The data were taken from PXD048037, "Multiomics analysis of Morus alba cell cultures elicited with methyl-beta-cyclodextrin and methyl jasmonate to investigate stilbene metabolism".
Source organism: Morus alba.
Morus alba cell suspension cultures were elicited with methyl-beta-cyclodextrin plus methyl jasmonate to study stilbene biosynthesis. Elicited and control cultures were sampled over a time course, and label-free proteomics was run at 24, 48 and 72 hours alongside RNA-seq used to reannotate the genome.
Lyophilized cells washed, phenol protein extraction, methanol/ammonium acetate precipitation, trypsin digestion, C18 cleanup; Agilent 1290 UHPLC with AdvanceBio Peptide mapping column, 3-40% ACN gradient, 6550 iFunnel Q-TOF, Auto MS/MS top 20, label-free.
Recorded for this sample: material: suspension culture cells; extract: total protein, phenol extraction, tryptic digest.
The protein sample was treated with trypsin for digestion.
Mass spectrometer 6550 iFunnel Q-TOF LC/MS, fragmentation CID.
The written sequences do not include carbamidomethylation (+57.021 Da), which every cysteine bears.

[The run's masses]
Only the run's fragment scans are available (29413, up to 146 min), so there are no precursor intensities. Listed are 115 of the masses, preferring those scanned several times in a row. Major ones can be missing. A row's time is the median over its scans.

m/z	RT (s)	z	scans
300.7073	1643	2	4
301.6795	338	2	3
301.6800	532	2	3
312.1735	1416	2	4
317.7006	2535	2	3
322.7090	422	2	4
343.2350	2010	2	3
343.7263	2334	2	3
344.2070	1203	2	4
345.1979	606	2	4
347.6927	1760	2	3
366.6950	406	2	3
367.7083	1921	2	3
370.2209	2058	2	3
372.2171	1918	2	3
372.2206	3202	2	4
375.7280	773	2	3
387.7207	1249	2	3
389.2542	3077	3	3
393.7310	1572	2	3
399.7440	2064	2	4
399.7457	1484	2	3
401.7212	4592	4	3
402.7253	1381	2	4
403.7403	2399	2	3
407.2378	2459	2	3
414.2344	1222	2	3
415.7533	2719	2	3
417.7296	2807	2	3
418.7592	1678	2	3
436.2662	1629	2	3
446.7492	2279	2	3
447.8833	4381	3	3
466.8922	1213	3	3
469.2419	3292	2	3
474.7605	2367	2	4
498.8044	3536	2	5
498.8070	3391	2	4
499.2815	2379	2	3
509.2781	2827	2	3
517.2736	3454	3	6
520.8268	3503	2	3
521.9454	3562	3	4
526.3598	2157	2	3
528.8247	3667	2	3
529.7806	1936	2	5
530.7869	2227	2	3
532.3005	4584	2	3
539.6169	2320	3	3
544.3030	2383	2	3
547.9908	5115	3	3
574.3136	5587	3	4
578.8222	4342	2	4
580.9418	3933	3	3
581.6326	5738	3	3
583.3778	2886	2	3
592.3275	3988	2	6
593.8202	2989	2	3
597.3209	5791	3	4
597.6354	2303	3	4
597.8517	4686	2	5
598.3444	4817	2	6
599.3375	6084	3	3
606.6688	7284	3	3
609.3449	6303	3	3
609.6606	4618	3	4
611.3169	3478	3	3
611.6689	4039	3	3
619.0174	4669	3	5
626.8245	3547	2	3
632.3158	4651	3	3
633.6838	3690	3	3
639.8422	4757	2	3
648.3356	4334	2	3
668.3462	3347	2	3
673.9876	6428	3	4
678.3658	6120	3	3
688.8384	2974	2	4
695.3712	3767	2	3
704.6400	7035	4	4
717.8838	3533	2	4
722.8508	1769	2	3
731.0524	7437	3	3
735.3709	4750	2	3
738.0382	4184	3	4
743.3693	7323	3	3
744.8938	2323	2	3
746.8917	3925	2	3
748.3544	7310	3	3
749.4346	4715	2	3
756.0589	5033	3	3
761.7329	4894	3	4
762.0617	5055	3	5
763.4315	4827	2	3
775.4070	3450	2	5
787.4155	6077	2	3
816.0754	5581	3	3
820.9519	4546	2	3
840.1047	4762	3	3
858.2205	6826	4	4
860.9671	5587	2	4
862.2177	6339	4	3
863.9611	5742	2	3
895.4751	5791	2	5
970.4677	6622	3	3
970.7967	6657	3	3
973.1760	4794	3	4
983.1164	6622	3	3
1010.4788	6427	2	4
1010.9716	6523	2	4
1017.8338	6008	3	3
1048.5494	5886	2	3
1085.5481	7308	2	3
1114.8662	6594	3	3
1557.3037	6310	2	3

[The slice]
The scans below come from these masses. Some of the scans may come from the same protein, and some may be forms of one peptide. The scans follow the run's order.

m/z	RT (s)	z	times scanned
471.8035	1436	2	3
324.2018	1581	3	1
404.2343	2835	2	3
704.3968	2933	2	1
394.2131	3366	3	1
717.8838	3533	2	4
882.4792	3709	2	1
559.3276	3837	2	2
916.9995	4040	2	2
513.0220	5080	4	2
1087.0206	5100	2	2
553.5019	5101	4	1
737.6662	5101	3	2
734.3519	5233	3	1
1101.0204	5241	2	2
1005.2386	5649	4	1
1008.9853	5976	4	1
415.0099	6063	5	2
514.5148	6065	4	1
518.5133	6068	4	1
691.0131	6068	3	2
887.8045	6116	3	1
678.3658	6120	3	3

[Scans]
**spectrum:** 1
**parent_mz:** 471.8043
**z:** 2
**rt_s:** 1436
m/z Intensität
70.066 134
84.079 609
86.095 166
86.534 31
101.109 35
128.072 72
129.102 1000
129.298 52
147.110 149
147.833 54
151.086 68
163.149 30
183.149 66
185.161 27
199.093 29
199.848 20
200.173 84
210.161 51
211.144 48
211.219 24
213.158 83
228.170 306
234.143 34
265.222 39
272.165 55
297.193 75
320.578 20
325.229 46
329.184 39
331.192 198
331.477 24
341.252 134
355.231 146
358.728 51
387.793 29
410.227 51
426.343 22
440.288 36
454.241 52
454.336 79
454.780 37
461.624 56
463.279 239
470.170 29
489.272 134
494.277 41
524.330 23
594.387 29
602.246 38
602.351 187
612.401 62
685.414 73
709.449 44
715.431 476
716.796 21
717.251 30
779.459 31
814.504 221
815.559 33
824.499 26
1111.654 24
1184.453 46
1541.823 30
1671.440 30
Ions assigned: {"immonium P": 70.066, "immonium K-NH3": 84.079, "immonium L/I": 86.095, "a1": 101.109, "y1-H2O": 129.102, "y1": 147.110, "a2": 200.173, "b2-H2O": 210.161, "b2-NH3": 211.144, "int. VI": 213.158, "b2": 228.170, "y2": 234.143, "y3": 331.192, "b3": 341.252, "b7^2": 355.231, "a4": 426.343, "b4": 454.336, "prec-NH3^2": 463.279, "y5": 489.272, "b5-NH3": 524.330, "b6-H2O": 594.387, "y6": 602.351, "b6": 612.401, "b7": 709.449, "y7": 715.431, "b8-NH3": 779.459, "y8": 814.504}
Best hit: KVIISAPSK (99%)

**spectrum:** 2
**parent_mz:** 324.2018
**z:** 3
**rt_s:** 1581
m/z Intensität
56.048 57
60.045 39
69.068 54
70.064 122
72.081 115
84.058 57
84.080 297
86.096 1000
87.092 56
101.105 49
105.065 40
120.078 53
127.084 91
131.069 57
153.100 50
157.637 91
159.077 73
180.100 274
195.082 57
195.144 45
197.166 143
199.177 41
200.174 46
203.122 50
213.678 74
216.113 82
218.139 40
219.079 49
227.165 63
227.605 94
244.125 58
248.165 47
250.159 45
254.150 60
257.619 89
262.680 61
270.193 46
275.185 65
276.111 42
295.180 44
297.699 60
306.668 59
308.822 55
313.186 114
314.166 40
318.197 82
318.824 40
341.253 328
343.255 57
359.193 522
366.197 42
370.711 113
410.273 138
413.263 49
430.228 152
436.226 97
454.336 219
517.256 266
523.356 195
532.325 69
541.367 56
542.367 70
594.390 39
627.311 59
Compared with scan 1, the neutral mass is about 27.99 Da heavier. Shared peaks include scan 1's b3 and b4. Shifted by that mass: scan 1's y5 to 517.256.
Ions assigned: {"immonium S": 60.045, "immonium P": 70.064, "immonium V": 72.081, "immonium K-NH3": 84.080, "immonium L/I": 86.096, "int. SA": 159.077, "y3^2": 180.100, "a2": 200.174, "y2-H2O": 244.125, "b6-H2O^2": 297.699, "y6-H2O^2": 306.668, "prec-H2O^3": 318.197, "b3": 341.253, "y3": 359.193, "y4": 430.228, "b4": 454.336, "y5": 517.256, "b5-H2O": 523.356, "b5": 541.367, "b6-H2O": 594.390}
Best hit: KVIISAPS[Formyl]K (80%)

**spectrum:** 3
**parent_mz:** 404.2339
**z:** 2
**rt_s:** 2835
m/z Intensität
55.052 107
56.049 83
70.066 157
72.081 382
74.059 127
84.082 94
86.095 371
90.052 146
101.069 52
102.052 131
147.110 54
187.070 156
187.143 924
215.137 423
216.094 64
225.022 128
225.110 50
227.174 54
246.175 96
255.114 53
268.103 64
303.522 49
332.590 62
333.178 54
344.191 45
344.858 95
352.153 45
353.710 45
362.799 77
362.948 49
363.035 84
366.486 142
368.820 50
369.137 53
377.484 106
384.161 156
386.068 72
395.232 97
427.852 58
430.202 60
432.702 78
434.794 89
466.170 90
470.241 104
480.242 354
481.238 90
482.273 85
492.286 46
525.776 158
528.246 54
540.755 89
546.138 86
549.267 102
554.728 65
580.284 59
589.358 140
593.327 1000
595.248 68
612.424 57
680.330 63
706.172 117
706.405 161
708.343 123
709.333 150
Ions assigned: {"a1": 74.059, "immonium L/I": 86.095, "y1": 147.110, "int. GE": 187.070, "a2": 187.143, "b2": 215.137, "int. LL": 227.174, "y3": 333.178, "y6^2": 353.710, "prec-H2O^2": 395.232, "y4": 480.242, "y5": 593.327, "y6": 706.405}
Best hit: TLLFGEK (90%)

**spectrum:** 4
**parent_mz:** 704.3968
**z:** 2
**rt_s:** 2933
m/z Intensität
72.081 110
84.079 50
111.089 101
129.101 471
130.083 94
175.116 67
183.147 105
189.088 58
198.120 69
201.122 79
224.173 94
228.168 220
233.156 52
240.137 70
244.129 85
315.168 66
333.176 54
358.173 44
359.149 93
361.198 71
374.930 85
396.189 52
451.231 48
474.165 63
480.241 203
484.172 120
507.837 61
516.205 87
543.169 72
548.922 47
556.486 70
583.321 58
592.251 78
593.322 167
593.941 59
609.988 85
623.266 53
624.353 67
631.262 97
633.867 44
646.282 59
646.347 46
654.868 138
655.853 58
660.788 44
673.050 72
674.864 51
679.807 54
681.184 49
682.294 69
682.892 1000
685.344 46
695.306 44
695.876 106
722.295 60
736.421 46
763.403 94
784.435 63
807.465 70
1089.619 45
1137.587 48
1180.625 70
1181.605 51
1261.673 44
Against scan 3, the neutral mass is about 600.33 Da heavier. The peaks in common include that scan's y3, y4 and y5.
Ions assigned: {"immonium V": 72.081, "y1-H2O": 129.101, "b2": 228.168, "y3-H2O": 315.168, "y3": 333.176, "y4": 480.241, "b5-H2O": 583.321, "y5": 593.322, "y11-NH3^2": 646.347, "y11^2": 654.868, "b6-NH3": 685.344, "prec-NH3^2": 695.876, "y7": 807.465, "y10": 1180.625, "b11": 1261.673}
Best hit: VKDSK[Carbamyl]TLLFGEK (90%)

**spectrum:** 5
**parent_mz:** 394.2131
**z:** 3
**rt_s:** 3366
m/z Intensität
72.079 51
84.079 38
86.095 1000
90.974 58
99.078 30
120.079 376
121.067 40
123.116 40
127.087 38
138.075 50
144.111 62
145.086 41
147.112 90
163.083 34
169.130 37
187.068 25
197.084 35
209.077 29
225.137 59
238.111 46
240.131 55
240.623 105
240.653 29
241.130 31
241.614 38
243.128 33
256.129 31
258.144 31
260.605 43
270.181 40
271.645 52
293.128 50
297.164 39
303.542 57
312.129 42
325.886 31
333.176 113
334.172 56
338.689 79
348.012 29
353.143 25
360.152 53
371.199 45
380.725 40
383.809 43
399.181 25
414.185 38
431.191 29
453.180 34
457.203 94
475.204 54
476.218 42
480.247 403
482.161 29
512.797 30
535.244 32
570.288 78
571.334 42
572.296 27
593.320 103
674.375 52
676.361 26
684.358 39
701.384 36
Relative to scan 4, this peptide measures about 227.16 Da lighter. The peaks in common include that scan's y3, y4 and y5.
Ions assigned: {"immonium K-NH3": 84.079, "immonium L/I": 86.095, "immonium F": 120.079, "y1": 147.112, "int. GE": 187.068, "b4^2": 238.111, "y4^2": 240.623, "y2-H2O": 258.144, "y5^2": 297.164, "y3": 333.176, "b4-H2O": 457.203, "y4": 480.247, "b5-H2O": 570.288, "y5": 593.320, "b6-NH3": 684.358, "b6": 701.384}
Best hit: DSK[Carbamyl]TLLFGEK (55%); alternatively [Carbamyl]-DSKTLLFGEK (30%)
These differ only in where the modification sits.

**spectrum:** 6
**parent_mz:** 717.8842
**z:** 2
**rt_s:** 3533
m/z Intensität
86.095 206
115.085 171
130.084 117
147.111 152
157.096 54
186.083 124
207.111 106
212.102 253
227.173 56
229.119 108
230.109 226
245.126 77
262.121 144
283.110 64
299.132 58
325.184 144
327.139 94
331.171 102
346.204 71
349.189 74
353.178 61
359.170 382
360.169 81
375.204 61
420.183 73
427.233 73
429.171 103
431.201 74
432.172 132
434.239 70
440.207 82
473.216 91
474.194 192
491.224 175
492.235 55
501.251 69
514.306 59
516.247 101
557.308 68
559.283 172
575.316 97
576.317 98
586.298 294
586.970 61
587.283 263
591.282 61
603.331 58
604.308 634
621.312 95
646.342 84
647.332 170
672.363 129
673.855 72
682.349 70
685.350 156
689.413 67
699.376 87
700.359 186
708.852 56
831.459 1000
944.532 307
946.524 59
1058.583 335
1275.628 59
Ions assigned: {"immonium L/I": 86.095, "a2": 115.085, "y1-NH3": 130.084, "y1": 147.111, "b3-H2O": 212.102, "int. II": 227.173, "b3": 230.109, "y4": 346.204, "b4-H2O": 359.170, "int. ASFN": 420.183, "b5-H2O": 473.216, "b5-NH3": 474.194, "b5": 491.224, "b6-H2O": 586.298, "b6-NH3": 587.283, "y12^2": 603.331, "b6": 604.308, "y7": 621.312, "y14-NH3^2": 673.855, "y14^2": 682.349, "b7-H2O": 699.376, "b7-NH3": 700.359, "y9": 831.459, "y10": 944.532, "y11": 1058.583, "y13-NH3": 1275.628}
Best hit: AASFNIIPSSTGAAK (99%)

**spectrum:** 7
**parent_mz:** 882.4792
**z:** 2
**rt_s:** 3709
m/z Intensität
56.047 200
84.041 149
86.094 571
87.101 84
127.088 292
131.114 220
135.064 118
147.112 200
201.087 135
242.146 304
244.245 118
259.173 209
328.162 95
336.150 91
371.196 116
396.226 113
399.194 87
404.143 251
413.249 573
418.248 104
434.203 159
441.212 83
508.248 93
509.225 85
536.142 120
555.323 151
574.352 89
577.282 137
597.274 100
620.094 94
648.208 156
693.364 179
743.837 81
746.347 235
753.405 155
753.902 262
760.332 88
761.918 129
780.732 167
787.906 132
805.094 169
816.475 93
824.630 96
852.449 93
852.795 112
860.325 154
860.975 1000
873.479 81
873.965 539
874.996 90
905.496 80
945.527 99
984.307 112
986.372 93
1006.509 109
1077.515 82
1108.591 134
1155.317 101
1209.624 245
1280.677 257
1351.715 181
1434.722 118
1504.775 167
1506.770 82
Ions assigned: {"immonium L/I": 86.094, "y1": 147.112, "b2": 242.146, "b3-NH3": 396.226, "b3": 413.249, "b5": 555.323, "y5": 574.352, "y13-NH3^2": 753.405, "y13-NH3^2+i": 753.902, "y13^2": 761.918, "y7": 816.475, "prec-H2O^2": 873.479, "prec-NH3^2": 873.965, "y8": 945.527, "b9": 1077.515, "y9": 1108.591, "y10": 1209.624, "y11": 1280.677, "y12": 1351.715, "b13": 1504.775}
Best hit: IQK[Carbamyl]AATYEEIKDAIK (90%)

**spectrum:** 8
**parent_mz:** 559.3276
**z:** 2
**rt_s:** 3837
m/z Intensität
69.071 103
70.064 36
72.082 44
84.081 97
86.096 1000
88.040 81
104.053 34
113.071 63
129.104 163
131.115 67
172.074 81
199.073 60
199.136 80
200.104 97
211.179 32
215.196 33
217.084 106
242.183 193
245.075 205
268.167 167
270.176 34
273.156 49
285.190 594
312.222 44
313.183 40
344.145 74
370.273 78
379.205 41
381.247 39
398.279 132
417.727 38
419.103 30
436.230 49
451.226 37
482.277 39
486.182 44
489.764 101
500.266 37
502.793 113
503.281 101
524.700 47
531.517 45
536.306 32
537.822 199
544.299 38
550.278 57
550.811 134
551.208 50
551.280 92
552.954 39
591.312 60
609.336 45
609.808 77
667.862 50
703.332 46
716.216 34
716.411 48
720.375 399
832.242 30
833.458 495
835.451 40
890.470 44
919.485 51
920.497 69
Ions assigned: {"immonium L/I": 86.096, "b2-NH3": 268.167, "b2": 285.190, "y3": 379.205, "b3-NH3": 381.247, "b3": 398.279, "y4": 436.230, "y9^2": 502.793, "y5": 550.278, "prec-NH3^2": 550.811, "y7": 720.375, "y8": 833.458}
Best hit: IK[Carbamyl]IGINGFGR (85%)

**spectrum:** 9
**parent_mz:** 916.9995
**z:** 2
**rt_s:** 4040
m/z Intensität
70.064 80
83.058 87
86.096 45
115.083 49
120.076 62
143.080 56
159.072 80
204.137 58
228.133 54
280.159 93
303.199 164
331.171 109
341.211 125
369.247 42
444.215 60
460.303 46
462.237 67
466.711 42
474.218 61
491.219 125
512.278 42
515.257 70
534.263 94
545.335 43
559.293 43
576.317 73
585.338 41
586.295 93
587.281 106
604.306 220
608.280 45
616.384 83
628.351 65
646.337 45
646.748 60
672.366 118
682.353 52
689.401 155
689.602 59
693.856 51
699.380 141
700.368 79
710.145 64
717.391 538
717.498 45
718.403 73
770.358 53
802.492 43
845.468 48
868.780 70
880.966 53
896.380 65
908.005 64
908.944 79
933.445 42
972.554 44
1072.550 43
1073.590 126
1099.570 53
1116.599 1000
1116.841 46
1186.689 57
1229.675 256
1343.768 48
Against scan 6, the neutral mass is about 398.23 Da heavier. Recurring here: that scan's b5 and b6. Moved by the same mass: scan 6's y1 to 545.335 (y5 here), y9 to 1229.675 (y13 here).
Ions assigned: {"immonium P": 70.064, "immonium L/I": 86.096, "b2": 143.080, "y2": 204.137, "int. NI": 228.133, "y3": 303.199, "b5": 491.219, "y5": 545.335, "b6-H2O": 586.295, "b6-NH3": 587.281, "b6": 604.306, "y6": 616.384, "b7-H2O": 699.380, "b7-NH3": 700.368, "b7": 717.391, "y9": 845.468, "prec-H2O^2": 908.005, "b11-NH3": 1072.550, "y12-NH3": 1099.570, "y12": 1116.599, "y13": 1229.675}
Best hit: AASFNIIPSSTGAAK[Carbamyl]AVGK (90%)

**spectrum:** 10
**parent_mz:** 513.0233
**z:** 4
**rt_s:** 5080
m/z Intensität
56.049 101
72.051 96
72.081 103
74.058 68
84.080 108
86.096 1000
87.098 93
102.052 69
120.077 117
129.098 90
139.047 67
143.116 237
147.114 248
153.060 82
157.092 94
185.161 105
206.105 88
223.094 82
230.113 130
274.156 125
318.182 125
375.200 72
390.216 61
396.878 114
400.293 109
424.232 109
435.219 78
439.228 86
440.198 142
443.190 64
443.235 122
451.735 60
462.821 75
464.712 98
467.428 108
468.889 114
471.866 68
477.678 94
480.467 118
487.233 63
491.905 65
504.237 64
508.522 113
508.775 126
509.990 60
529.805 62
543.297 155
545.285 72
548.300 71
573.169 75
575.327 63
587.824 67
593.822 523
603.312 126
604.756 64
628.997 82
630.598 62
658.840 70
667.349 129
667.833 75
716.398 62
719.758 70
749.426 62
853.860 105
Ions assigned: {"immonium V": 72.081, "immonium K-NH3": 84.080, "immonium L/I": 86.096, "immonium L/I+i": 87.098, "y1": 147.114, "int. TQ": 230.113, "b3": 318.182, "int. TTVH": 439.228, "y8^2": 443.235, "prec-H2O^4": 508.522, "prec-NH3^4": 508.775, "y10^2": 543.297, "y5": 548.300, "y11^2": 593.822, "b6": 603.312, "y12-NH3^2": 658.840, "y12^2": 667.349, "b7": 716.398}
Best hit: FGIVEGLM[Oxidation]TTVHSITATQK (90%)

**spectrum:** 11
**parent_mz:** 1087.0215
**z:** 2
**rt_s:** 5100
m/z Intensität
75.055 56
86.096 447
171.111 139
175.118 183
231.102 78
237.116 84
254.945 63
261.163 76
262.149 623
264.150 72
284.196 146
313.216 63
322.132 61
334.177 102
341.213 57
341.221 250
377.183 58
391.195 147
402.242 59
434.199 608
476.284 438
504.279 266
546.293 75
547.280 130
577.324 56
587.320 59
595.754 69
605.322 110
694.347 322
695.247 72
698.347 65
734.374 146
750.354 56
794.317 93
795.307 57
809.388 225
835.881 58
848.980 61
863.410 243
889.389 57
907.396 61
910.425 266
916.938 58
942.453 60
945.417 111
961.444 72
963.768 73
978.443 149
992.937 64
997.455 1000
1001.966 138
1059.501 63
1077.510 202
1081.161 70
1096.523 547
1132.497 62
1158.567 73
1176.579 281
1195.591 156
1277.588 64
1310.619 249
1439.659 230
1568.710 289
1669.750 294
Ions assigned: {"immonium L/I": 86.096, "b2": 171.111, "y1": 175.118, "y2": 262.149, "b3": 284.196, "int. LGY": 334.177, "b4": 341.221, "y3": 377.183, "y4": 434.199, "a5": 476.284, "b5": 504.279, "y5": 547.280, "b6-H2O": 587.320, "b6": 605.322, "y6": 694.347, "b7": 734.374, "y7": 809.388, "b8": 863.410, "y8": 910.425, "y17^2": 945.417, "b9": 978.443, "y9": 997.455, "y18^2": 1001.966, "b10-H2O": 1059.501, "b10": 1077.510, "y10": 1096.523, "b11-H2O": 1158.567, "b11": 1176.579, "y11": 1195.591, "y12": 1310.619, "y13": 1439.659, "y14": 1568.710, "y15": 1669.750}
Best hit: GILGYTEEDVVSTDFIGDSR (99%)

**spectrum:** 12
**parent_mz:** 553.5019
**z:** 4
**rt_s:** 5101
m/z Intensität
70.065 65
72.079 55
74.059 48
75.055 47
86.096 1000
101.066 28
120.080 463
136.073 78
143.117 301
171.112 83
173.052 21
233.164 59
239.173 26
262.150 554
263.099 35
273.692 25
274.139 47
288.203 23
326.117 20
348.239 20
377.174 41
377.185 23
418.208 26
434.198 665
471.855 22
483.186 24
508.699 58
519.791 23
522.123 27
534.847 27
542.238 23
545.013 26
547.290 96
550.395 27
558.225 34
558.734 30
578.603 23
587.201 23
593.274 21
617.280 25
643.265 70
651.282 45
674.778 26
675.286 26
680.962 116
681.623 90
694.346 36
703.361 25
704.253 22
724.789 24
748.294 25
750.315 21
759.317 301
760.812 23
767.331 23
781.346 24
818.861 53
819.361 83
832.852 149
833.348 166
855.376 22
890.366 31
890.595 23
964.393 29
Ions assigned: {"immonium V": 72.079, "immonium T": 74.059, "immonium L/I": 86.096, "immonium F": 120.080, "immonium Y": 136.073, "a2": 143.117, "b2": 171.112, "y2": 262.150, "y3": 377.174, "y4": 434.198, "y5": 547.290, "y12^2": 674.778, "y6": 694.346, "y17^2": 964.393}
Best hit: GILGYTEEDVVSTDFIGDSR, carrying a calcium ion in place of two protons (+37.947 Da) at an undetermined site (40%)

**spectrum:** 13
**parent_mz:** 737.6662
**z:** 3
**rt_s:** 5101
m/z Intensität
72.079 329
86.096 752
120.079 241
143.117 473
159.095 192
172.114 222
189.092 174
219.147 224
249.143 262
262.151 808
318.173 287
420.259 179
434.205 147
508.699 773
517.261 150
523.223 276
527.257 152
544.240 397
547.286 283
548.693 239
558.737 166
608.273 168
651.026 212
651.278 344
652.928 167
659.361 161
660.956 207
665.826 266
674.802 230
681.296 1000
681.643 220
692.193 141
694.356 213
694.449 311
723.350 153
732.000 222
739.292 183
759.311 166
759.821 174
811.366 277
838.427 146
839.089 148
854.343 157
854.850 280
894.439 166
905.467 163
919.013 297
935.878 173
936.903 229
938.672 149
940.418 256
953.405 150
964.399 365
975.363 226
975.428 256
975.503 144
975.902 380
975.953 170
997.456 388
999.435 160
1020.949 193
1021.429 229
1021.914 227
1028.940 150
Relative to scan 11, this peptide measures about 37.95 Da heavier. The peaks in common include that scan's y2, y4, y5, y6 and y9. Moved by the same mass, divided by the ion's charge: scan 11's y17^2 to 964.399, y18^2 to 1020.949.
Ions assigned: {"immonium V": 72.079, "immonium L/I": 86.096, "immonium F": 120.079, "a2": 143.117, "y3^2": 189.092, "y2": 262.151, "y4": 434.205, "y5": 547.286, "y12^2": 674.802, "y6": 694.356, "prec-NH3^3": 732.000, "y15^2": 854.343, "y15^2+i": 854.850, "y16^2": 935.878, "y17^2": 964.399, "y9": 997.456, "y18^2": 1020.949}
Best hit: GILGYTEEDVVSTDFIGDSR + a potassium ion in place of a proton (+37.956 Da) (site open) (90%)

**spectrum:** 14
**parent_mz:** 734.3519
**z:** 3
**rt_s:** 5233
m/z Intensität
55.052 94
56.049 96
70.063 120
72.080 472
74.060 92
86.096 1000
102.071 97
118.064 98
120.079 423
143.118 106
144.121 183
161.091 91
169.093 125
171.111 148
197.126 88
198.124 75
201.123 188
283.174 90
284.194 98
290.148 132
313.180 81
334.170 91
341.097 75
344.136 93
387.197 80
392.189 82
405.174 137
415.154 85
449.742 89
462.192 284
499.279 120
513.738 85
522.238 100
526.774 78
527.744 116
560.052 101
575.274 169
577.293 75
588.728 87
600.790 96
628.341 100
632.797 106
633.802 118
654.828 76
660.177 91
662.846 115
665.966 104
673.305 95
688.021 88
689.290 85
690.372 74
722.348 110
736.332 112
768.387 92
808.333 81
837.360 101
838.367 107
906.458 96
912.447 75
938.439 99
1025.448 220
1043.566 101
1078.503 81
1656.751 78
Against scan 11, the neutral mass is about 28.01 Da heavier. Recurring here: scan 11's b2 and b3. Moved by the same mass: that scan's y2 to 290.148, y5 to 575.274, y6 to 722.348, y8 to 938.439, y9 to 1025.448.
Ions assigned: {"immonium V": 72.080, "immonium T": 74.060, "immonium L/I": 86.096, "immonium F": 120.079, "a2": 143.118, "b2": 171.111, "b3": 284.194, "y2": 290.148, "y3": 405.174, "y4": 462.192, "y5": 575.274, "y6": 722.348, "y7": 837.360, "y7+i": 838.367, "y8": 938.439, "y9": 1025.448}
Best hit: GILGYTEEDVVSTDFIGDS[Formyl]R (90%)

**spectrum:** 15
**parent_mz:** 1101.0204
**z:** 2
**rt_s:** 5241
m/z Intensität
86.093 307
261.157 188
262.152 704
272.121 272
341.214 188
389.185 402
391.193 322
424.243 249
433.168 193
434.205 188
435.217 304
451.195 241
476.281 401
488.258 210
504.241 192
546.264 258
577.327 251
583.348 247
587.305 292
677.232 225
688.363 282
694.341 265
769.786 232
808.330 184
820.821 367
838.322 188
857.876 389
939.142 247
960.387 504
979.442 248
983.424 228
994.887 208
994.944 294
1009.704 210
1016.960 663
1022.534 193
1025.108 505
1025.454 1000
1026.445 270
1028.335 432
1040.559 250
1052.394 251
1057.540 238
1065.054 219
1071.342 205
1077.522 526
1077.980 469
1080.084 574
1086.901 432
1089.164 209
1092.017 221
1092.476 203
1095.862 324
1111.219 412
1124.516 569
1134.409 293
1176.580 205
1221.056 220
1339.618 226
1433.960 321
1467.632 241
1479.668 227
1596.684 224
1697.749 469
Ions assigned: {"y2": 262.152, "b4": 341.214, "y4": 434.205, "y6": 694.341, "y9": 1025.454, "b10": 1077.522, "prec-H2O^2": 1092.017, "y10": 1124.516, "b11": 1176.580, "y13": 1467.632, "y14": 1596.684, "y15": 1697.749}
Best hit: GILGYTEEDVVS[Formyl]TDFIGDSR (25%); alternatively GILGYTEEDVVST[Formyl]DFIGDSR (10%)
These differ only in where the modification sits.

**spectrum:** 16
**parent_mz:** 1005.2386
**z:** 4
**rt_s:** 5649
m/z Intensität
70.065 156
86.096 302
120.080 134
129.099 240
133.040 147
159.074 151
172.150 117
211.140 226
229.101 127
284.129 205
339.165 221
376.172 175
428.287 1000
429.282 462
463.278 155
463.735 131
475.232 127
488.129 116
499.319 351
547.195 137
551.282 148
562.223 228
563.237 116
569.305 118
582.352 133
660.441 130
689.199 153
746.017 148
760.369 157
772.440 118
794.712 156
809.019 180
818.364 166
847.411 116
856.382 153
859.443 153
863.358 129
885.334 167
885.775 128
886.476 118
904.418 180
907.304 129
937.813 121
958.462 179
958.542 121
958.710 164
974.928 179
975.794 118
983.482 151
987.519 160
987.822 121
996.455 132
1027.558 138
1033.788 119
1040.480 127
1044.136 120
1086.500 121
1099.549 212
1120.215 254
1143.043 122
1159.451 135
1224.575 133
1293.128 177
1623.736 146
Ions assigned: {"immonium P": 70.065, "immonium L/I": 86.096, "immonium F": 120.080, "a2": 159.074, "b3": 284.129, "y4": 428.287, "int. PMFV": 475.232, "y5": 499.319, "b5": 562.223, "b7": 760.369, "y7": 772.440, "y15^2": 818.364, "y8": 886.476, "y34^4": 958.710, "y9": 987.519, "y21-NH3^2": 1143.043, "b29^2": 1623.736}
Best hit: DAPMFVVGVNEHEYKPELDIVS[Formyl]NASCTTNCLAPLAK (15%); alternatively DAPMFVVGVNEHEYKPELDIVSNAS[Formyl]CTTNCLAPLAK (15%); alternatively DAPMFVVGVNEHEYKPELDIVSNASCT[Formyl]TNCLAPLAK (5%)
These differ only in where the modification sits.

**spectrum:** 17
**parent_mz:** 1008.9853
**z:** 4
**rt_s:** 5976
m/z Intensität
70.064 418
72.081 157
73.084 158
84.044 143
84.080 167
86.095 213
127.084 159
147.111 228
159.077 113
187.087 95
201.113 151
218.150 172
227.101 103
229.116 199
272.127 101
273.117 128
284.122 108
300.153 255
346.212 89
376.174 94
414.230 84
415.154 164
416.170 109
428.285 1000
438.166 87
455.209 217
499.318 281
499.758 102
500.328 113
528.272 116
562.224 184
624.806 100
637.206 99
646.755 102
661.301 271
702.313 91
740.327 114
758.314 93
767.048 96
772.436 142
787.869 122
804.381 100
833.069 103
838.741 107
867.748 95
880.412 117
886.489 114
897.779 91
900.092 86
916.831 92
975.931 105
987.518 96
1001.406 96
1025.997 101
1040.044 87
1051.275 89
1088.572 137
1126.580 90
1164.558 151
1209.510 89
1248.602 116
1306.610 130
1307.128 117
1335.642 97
Ions assigned: {"immonium P": 70.064, "immonium V": 72.081, "immonium E-H2O": 84.044, "immonium K-NH3": 84.080, "immonium L/I": 86.095, "y1": 147.111, "a2": 159.077, "y2": 218.150, "int. PE": 227.101, "int. LD": 229.116, "int. SNA": 273.117, "b3": 284.122, "int. FVV": 346.212, "int. IVSN": 414.230, "y4": 428.285, "int. PELD": 455.209, "y5": 499.318, "b5": 562.224, "y11^2": 624.806, "b6": 661.301, "y7": 772.436, "y15^2": 804.381, "b15^2": 880.412, "y8": 886.489, "b24^3": 900.092, "y9": 987.518, "y10": 1088.572, "y11": 1248.602, "y35^3": 1306.610, "y12": 1335.642}
Best hit: DAPMFVVGVNEHEYK[Carbamyl]PELDIVSNASCTTNCLAPLAK (40%)

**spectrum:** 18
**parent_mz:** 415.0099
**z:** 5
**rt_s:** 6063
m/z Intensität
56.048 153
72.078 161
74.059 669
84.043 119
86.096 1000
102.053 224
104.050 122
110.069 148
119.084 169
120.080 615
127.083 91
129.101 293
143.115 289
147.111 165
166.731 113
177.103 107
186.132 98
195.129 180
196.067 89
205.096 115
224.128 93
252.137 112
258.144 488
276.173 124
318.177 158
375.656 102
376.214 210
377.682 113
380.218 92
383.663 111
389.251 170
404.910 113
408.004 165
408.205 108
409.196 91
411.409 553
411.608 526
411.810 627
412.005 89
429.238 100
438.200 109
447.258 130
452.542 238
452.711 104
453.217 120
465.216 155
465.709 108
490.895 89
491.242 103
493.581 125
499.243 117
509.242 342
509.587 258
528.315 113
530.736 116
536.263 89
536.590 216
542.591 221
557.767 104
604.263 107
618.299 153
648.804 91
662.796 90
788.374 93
Ions assigned: none
Best hit: unassigned

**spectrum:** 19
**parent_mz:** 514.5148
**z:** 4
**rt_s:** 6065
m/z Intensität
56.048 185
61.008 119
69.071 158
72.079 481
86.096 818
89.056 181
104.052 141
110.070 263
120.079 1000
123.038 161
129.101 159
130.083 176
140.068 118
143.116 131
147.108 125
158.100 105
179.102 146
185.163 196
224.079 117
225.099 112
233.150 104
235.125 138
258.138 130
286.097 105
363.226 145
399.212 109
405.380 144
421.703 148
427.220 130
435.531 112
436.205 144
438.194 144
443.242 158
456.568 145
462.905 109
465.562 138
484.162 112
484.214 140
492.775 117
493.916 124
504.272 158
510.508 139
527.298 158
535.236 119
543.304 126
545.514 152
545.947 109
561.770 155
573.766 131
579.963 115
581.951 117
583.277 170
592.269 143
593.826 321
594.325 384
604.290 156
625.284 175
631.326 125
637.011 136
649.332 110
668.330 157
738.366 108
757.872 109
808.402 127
Ions assigned: {"immonium V": 72.079, "immonium L/I": 86.096, "immonium M": 104.052, "immonium H": 110.070, "immonium F": 120.079, "y1-H2O": 129.101, "y8^2": 443.242, "y9^2": 492.775, "y10^2": 543.304, "y16^3": 579.963, "y11^2": 593.826, "y11^2+i": 594.325, "b6": 625.284, "b7": 738.366}
Best hit: FGIVEGLMTTVHSITATQK with a sodium ion in place of a proton (+21.982 Da); the site is not settled (35%)

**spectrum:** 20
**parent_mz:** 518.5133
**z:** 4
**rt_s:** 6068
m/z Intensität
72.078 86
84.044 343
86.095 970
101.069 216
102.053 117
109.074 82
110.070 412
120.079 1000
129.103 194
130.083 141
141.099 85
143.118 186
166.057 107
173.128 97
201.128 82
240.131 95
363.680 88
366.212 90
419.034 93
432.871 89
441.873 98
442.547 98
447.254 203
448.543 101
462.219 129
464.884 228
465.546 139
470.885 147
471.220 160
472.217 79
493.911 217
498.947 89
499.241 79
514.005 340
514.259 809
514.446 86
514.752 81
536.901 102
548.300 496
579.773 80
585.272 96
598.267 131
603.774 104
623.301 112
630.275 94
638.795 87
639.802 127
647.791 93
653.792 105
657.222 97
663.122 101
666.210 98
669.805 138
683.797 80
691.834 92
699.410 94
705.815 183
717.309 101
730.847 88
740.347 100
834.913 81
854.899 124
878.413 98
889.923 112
Ions assigned: none
Best hit: no confident match

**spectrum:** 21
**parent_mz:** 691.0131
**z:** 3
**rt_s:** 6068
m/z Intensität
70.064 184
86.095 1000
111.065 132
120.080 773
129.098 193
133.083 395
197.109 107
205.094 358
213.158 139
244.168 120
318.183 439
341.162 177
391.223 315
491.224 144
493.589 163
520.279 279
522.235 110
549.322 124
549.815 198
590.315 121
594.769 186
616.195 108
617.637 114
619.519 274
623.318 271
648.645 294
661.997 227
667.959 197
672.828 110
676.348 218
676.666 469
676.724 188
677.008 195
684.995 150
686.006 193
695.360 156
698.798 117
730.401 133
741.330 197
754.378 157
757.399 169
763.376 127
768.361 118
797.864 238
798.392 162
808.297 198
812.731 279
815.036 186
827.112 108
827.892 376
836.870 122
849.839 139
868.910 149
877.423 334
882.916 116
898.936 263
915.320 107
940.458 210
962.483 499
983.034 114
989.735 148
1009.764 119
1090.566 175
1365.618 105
Ions assigned: none
Best hit: unassigned

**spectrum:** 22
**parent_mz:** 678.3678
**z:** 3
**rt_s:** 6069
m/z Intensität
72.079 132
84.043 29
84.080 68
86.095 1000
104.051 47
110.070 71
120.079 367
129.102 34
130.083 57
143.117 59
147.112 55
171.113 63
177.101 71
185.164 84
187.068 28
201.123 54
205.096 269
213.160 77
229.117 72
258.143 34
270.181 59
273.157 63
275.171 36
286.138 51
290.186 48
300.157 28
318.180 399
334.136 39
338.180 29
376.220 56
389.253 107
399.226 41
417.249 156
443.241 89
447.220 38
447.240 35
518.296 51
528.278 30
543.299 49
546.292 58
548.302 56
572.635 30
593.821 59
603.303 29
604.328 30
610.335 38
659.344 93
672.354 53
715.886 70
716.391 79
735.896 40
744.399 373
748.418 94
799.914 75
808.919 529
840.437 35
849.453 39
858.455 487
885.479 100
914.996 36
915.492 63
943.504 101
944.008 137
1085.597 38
Compared with scan 10, this peptide measures about 15.98 Da lighter. Shared peaks include scan 10's b3, b7, y1, y5, y8^2, y10^2 and y11^2. Shifted by that mass, divided by the ion's charge: that scan's y12^2 to 659.344.
Ions assigned: {"immonium V": 72.079, "immonium E-H2O": 84.043, "immonium K-NH3": 84.080, "immonium L/I": 86.095, "immonium M": 104.051, "immonium H": 110.070, "immonium F": 120.079, "y1-H2O": 129.102, "int. GI-CO": 143.117, "y1": 147.112, "int. GI": 171.113, "a2": 177.101, "int. IV-CO": 185.164, "int. TV": 201.123, "b2": 205.096, "int. IV": 213.160, "int. VE": 229.117, "y2-NH3": 258.143, "int. GIV": 270.181, "y2": 275.171, "int. VEG": 286.138, "a3": 290.186, "int. EGL": 300.157, "b3": 318.180, "int. TVH": 338.180, "y3": 376.220, "a4": 389.253, "int. GIVE": 399.226, "b4": 417.249, "y8^2": 443.241, "a5": 518.296, "b5-H2O": 528.278, "y10^2": 543.299, "b5": 546.292, "y5": 548.302, "y16^3": 572.635, "y11^2": 593.821, "y17^3": 610.335, "y12^2": 659.344, "prec-H2O^3": 672.354, "y13^2": 715.886, "b7": 716.391, "y14^2": 744.399, "y7": 748.418, "y15-H2O^2": 799.914, "y15^2": 808.919, "y16-H2O^2": 849.453, "y16^2": 858.455, "y8": 885.479, "y17^2": 914.996, "y17^2+i": 915.492, "y18^2": 943.504, "y18^2+i": 944.008, "y10": 1085.597}
Best hit: FGIVEGLMTTVHSITATQK (99%)

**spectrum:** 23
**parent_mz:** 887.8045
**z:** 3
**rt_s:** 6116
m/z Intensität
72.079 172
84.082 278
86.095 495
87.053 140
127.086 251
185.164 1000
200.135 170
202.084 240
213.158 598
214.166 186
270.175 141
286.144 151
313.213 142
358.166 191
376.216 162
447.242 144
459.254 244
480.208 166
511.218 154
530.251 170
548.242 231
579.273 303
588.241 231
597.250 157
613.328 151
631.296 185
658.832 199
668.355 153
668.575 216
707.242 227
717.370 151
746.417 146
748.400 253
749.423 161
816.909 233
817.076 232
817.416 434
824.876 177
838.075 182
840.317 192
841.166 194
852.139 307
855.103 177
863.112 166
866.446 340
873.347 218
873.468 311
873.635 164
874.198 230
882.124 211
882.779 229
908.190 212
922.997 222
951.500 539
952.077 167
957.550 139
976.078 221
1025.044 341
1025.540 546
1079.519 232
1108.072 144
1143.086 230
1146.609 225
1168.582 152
Ions assigned: {"immonium V": 72.079, "immonium K-NH3": 84.082, "immonium L/I": 86.095, "a2": 185.164, "b2": 213.158, "y3": 376.216, "int. NDK[Carbamyl]F": 548.242, "b5": 613.328, "y12-NH3^2": 658.832, "y15^2": 816.909, "y22^3": 817.076, "b7": 817.416, "y16^2": 866.446, "prec-NH3^3": 882.124, "y17^2": 922.997, "y18^2": 951.500, "y19^2": 1025.044, "y19^2+i": 1025.540, "b20^2": 1108.072}
Best hit: VINDK[Carbamyl]FGIVEGLM[Oxidation]TTVHSITATQK (40%)

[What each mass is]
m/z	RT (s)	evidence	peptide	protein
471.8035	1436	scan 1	KVIISAPSK	Glyceraldehyde-3-phosphate dehydrogenase (W9RTC6)
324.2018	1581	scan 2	KVIISAPS[Formyl]K (uncertain)	Glyceraldehyde-3-phosphate dehydrogenase (W9RTC6), if the peptide is right
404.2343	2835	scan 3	TLLFGEK	Glyceraldehyde-3-phosphate dehydrogenase (W9RTC6)
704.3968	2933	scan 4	VKDSK[Carbamyl]TLLFGEK	Glyceraldehyde-3-phosphate dehydrogenase (W9RTC6)
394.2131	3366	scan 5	DSK[Carbamyl]TLLFGEK (site uncertain)	Glyceraldehyde-3-phosphate dehydrogenase (W9RTC6)
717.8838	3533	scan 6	AASFNIIPSSTGAAK	Glyceraldehyde-3-phosphate dehydrogenase (W9RTC6)
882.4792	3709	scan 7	IQK[Carbamyl]AATYEEIKDAIK	Glyceraldehyde-3-phosphate dehydrogenase (W9RTC6)
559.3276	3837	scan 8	IK[Carbamyl]IGINGFGR	Glyceraldehyde-3-phosphate dehydrogenase (W9RTC6)
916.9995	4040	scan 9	AASFNIIPSSTGAAK[Carbamyl]AVGK	Glyceraldehyde-3-phosphate dehydrogenase (W9RTC6)
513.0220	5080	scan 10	FGIVEGLM[Oxidation]TTVHSITATQK	Glyceraldehyde-3-phosphate dehydrogenase (W9RTC6)
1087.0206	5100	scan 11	GILGYTEEDVVSTDFIGDSR	a variant or close relative of Glyceraldehyde-3-phosphate dehydrogenase (W9RTC6)
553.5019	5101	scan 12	GILGYTEEDVVSTDFIGDSR plus a calcium ion in place of two protons (+37.947 Da), site not determined (only a guess)	a variant or close relative of Glyceraldehyde-3-phosphate dehydrogenase (W9RTC6), if the peptide is right
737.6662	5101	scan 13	GILGYTEEDVVSTDFIGDSR + a potassium ion in place of a proton (+37.956 Da) (site open)	a variant or close relative of Glyceraldehyde-3-phosphate dehydrogenase (W9RTC6)
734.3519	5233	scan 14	GILGYTEEDVVSTDFIGDS[Formyl]R	a variant or close relative of Glyceraldehyde-3-phosphate dehydrogenase (W9RTC6)
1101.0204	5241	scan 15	GILGYTEEDVVS[Formyl]TDFIGDSR (only a guess)	a variant or close relative of Glyceraldehyde-3-phosphate dehydrogenase (W9RTC6), if the peptide is right
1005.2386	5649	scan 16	DAPMFVVGVNEHEYKPELDIVS[Formyl]NASCTTNCLAPLAK (only a guess)	Glyceraldehyde-3-phosphate dehydrogenase (W9RTC6), if the peptide is right
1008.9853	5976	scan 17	DAPMFVVGVNEHEYK[Carbamyl]PELDIVSNASCTTNCLAPLAK (only a guess)	Glyceraldehyde-3-phosphate dehydrogenase (W9RTC6), if the peptide is right
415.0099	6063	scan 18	unassigned	-
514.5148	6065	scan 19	FGIVEGLMTTVHSITATQK + a sodium ion in place of a proton (+21.982 Da) (site open) (only a guess)	Glyceraldehyde-3-phosphate dehydrogenase (W9RTC6), if the peptide is right
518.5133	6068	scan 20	unassigned	-
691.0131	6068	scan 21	unassigned	-
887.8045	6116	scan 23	VINDK[Carbamyl]FGIVEGLM[Oxidation]TTVHSITATQK (only a guess)	Glyceraldehyde-3-phosphate dehydrogenase (W9RTC6), if the peptide is right
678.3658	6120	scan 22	FGIVEGLMTTVHSITATQK	Glyceraldehyde-3-phosphate dehydrogenase (W9RTC6)

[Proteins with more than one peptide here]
- Scans 1, 3, 4, 5, 6, 7, 8, 9, 10, 11, 13, 14 and 22: 10 peptides of Glyceraldehyde-3-phosphate dehydrogenase (L484_006727, W9RTC6, Morus notabilis) or of its close relatives. Scans 2, 12, 15, 16, 17, 19 and 23 may belong here too.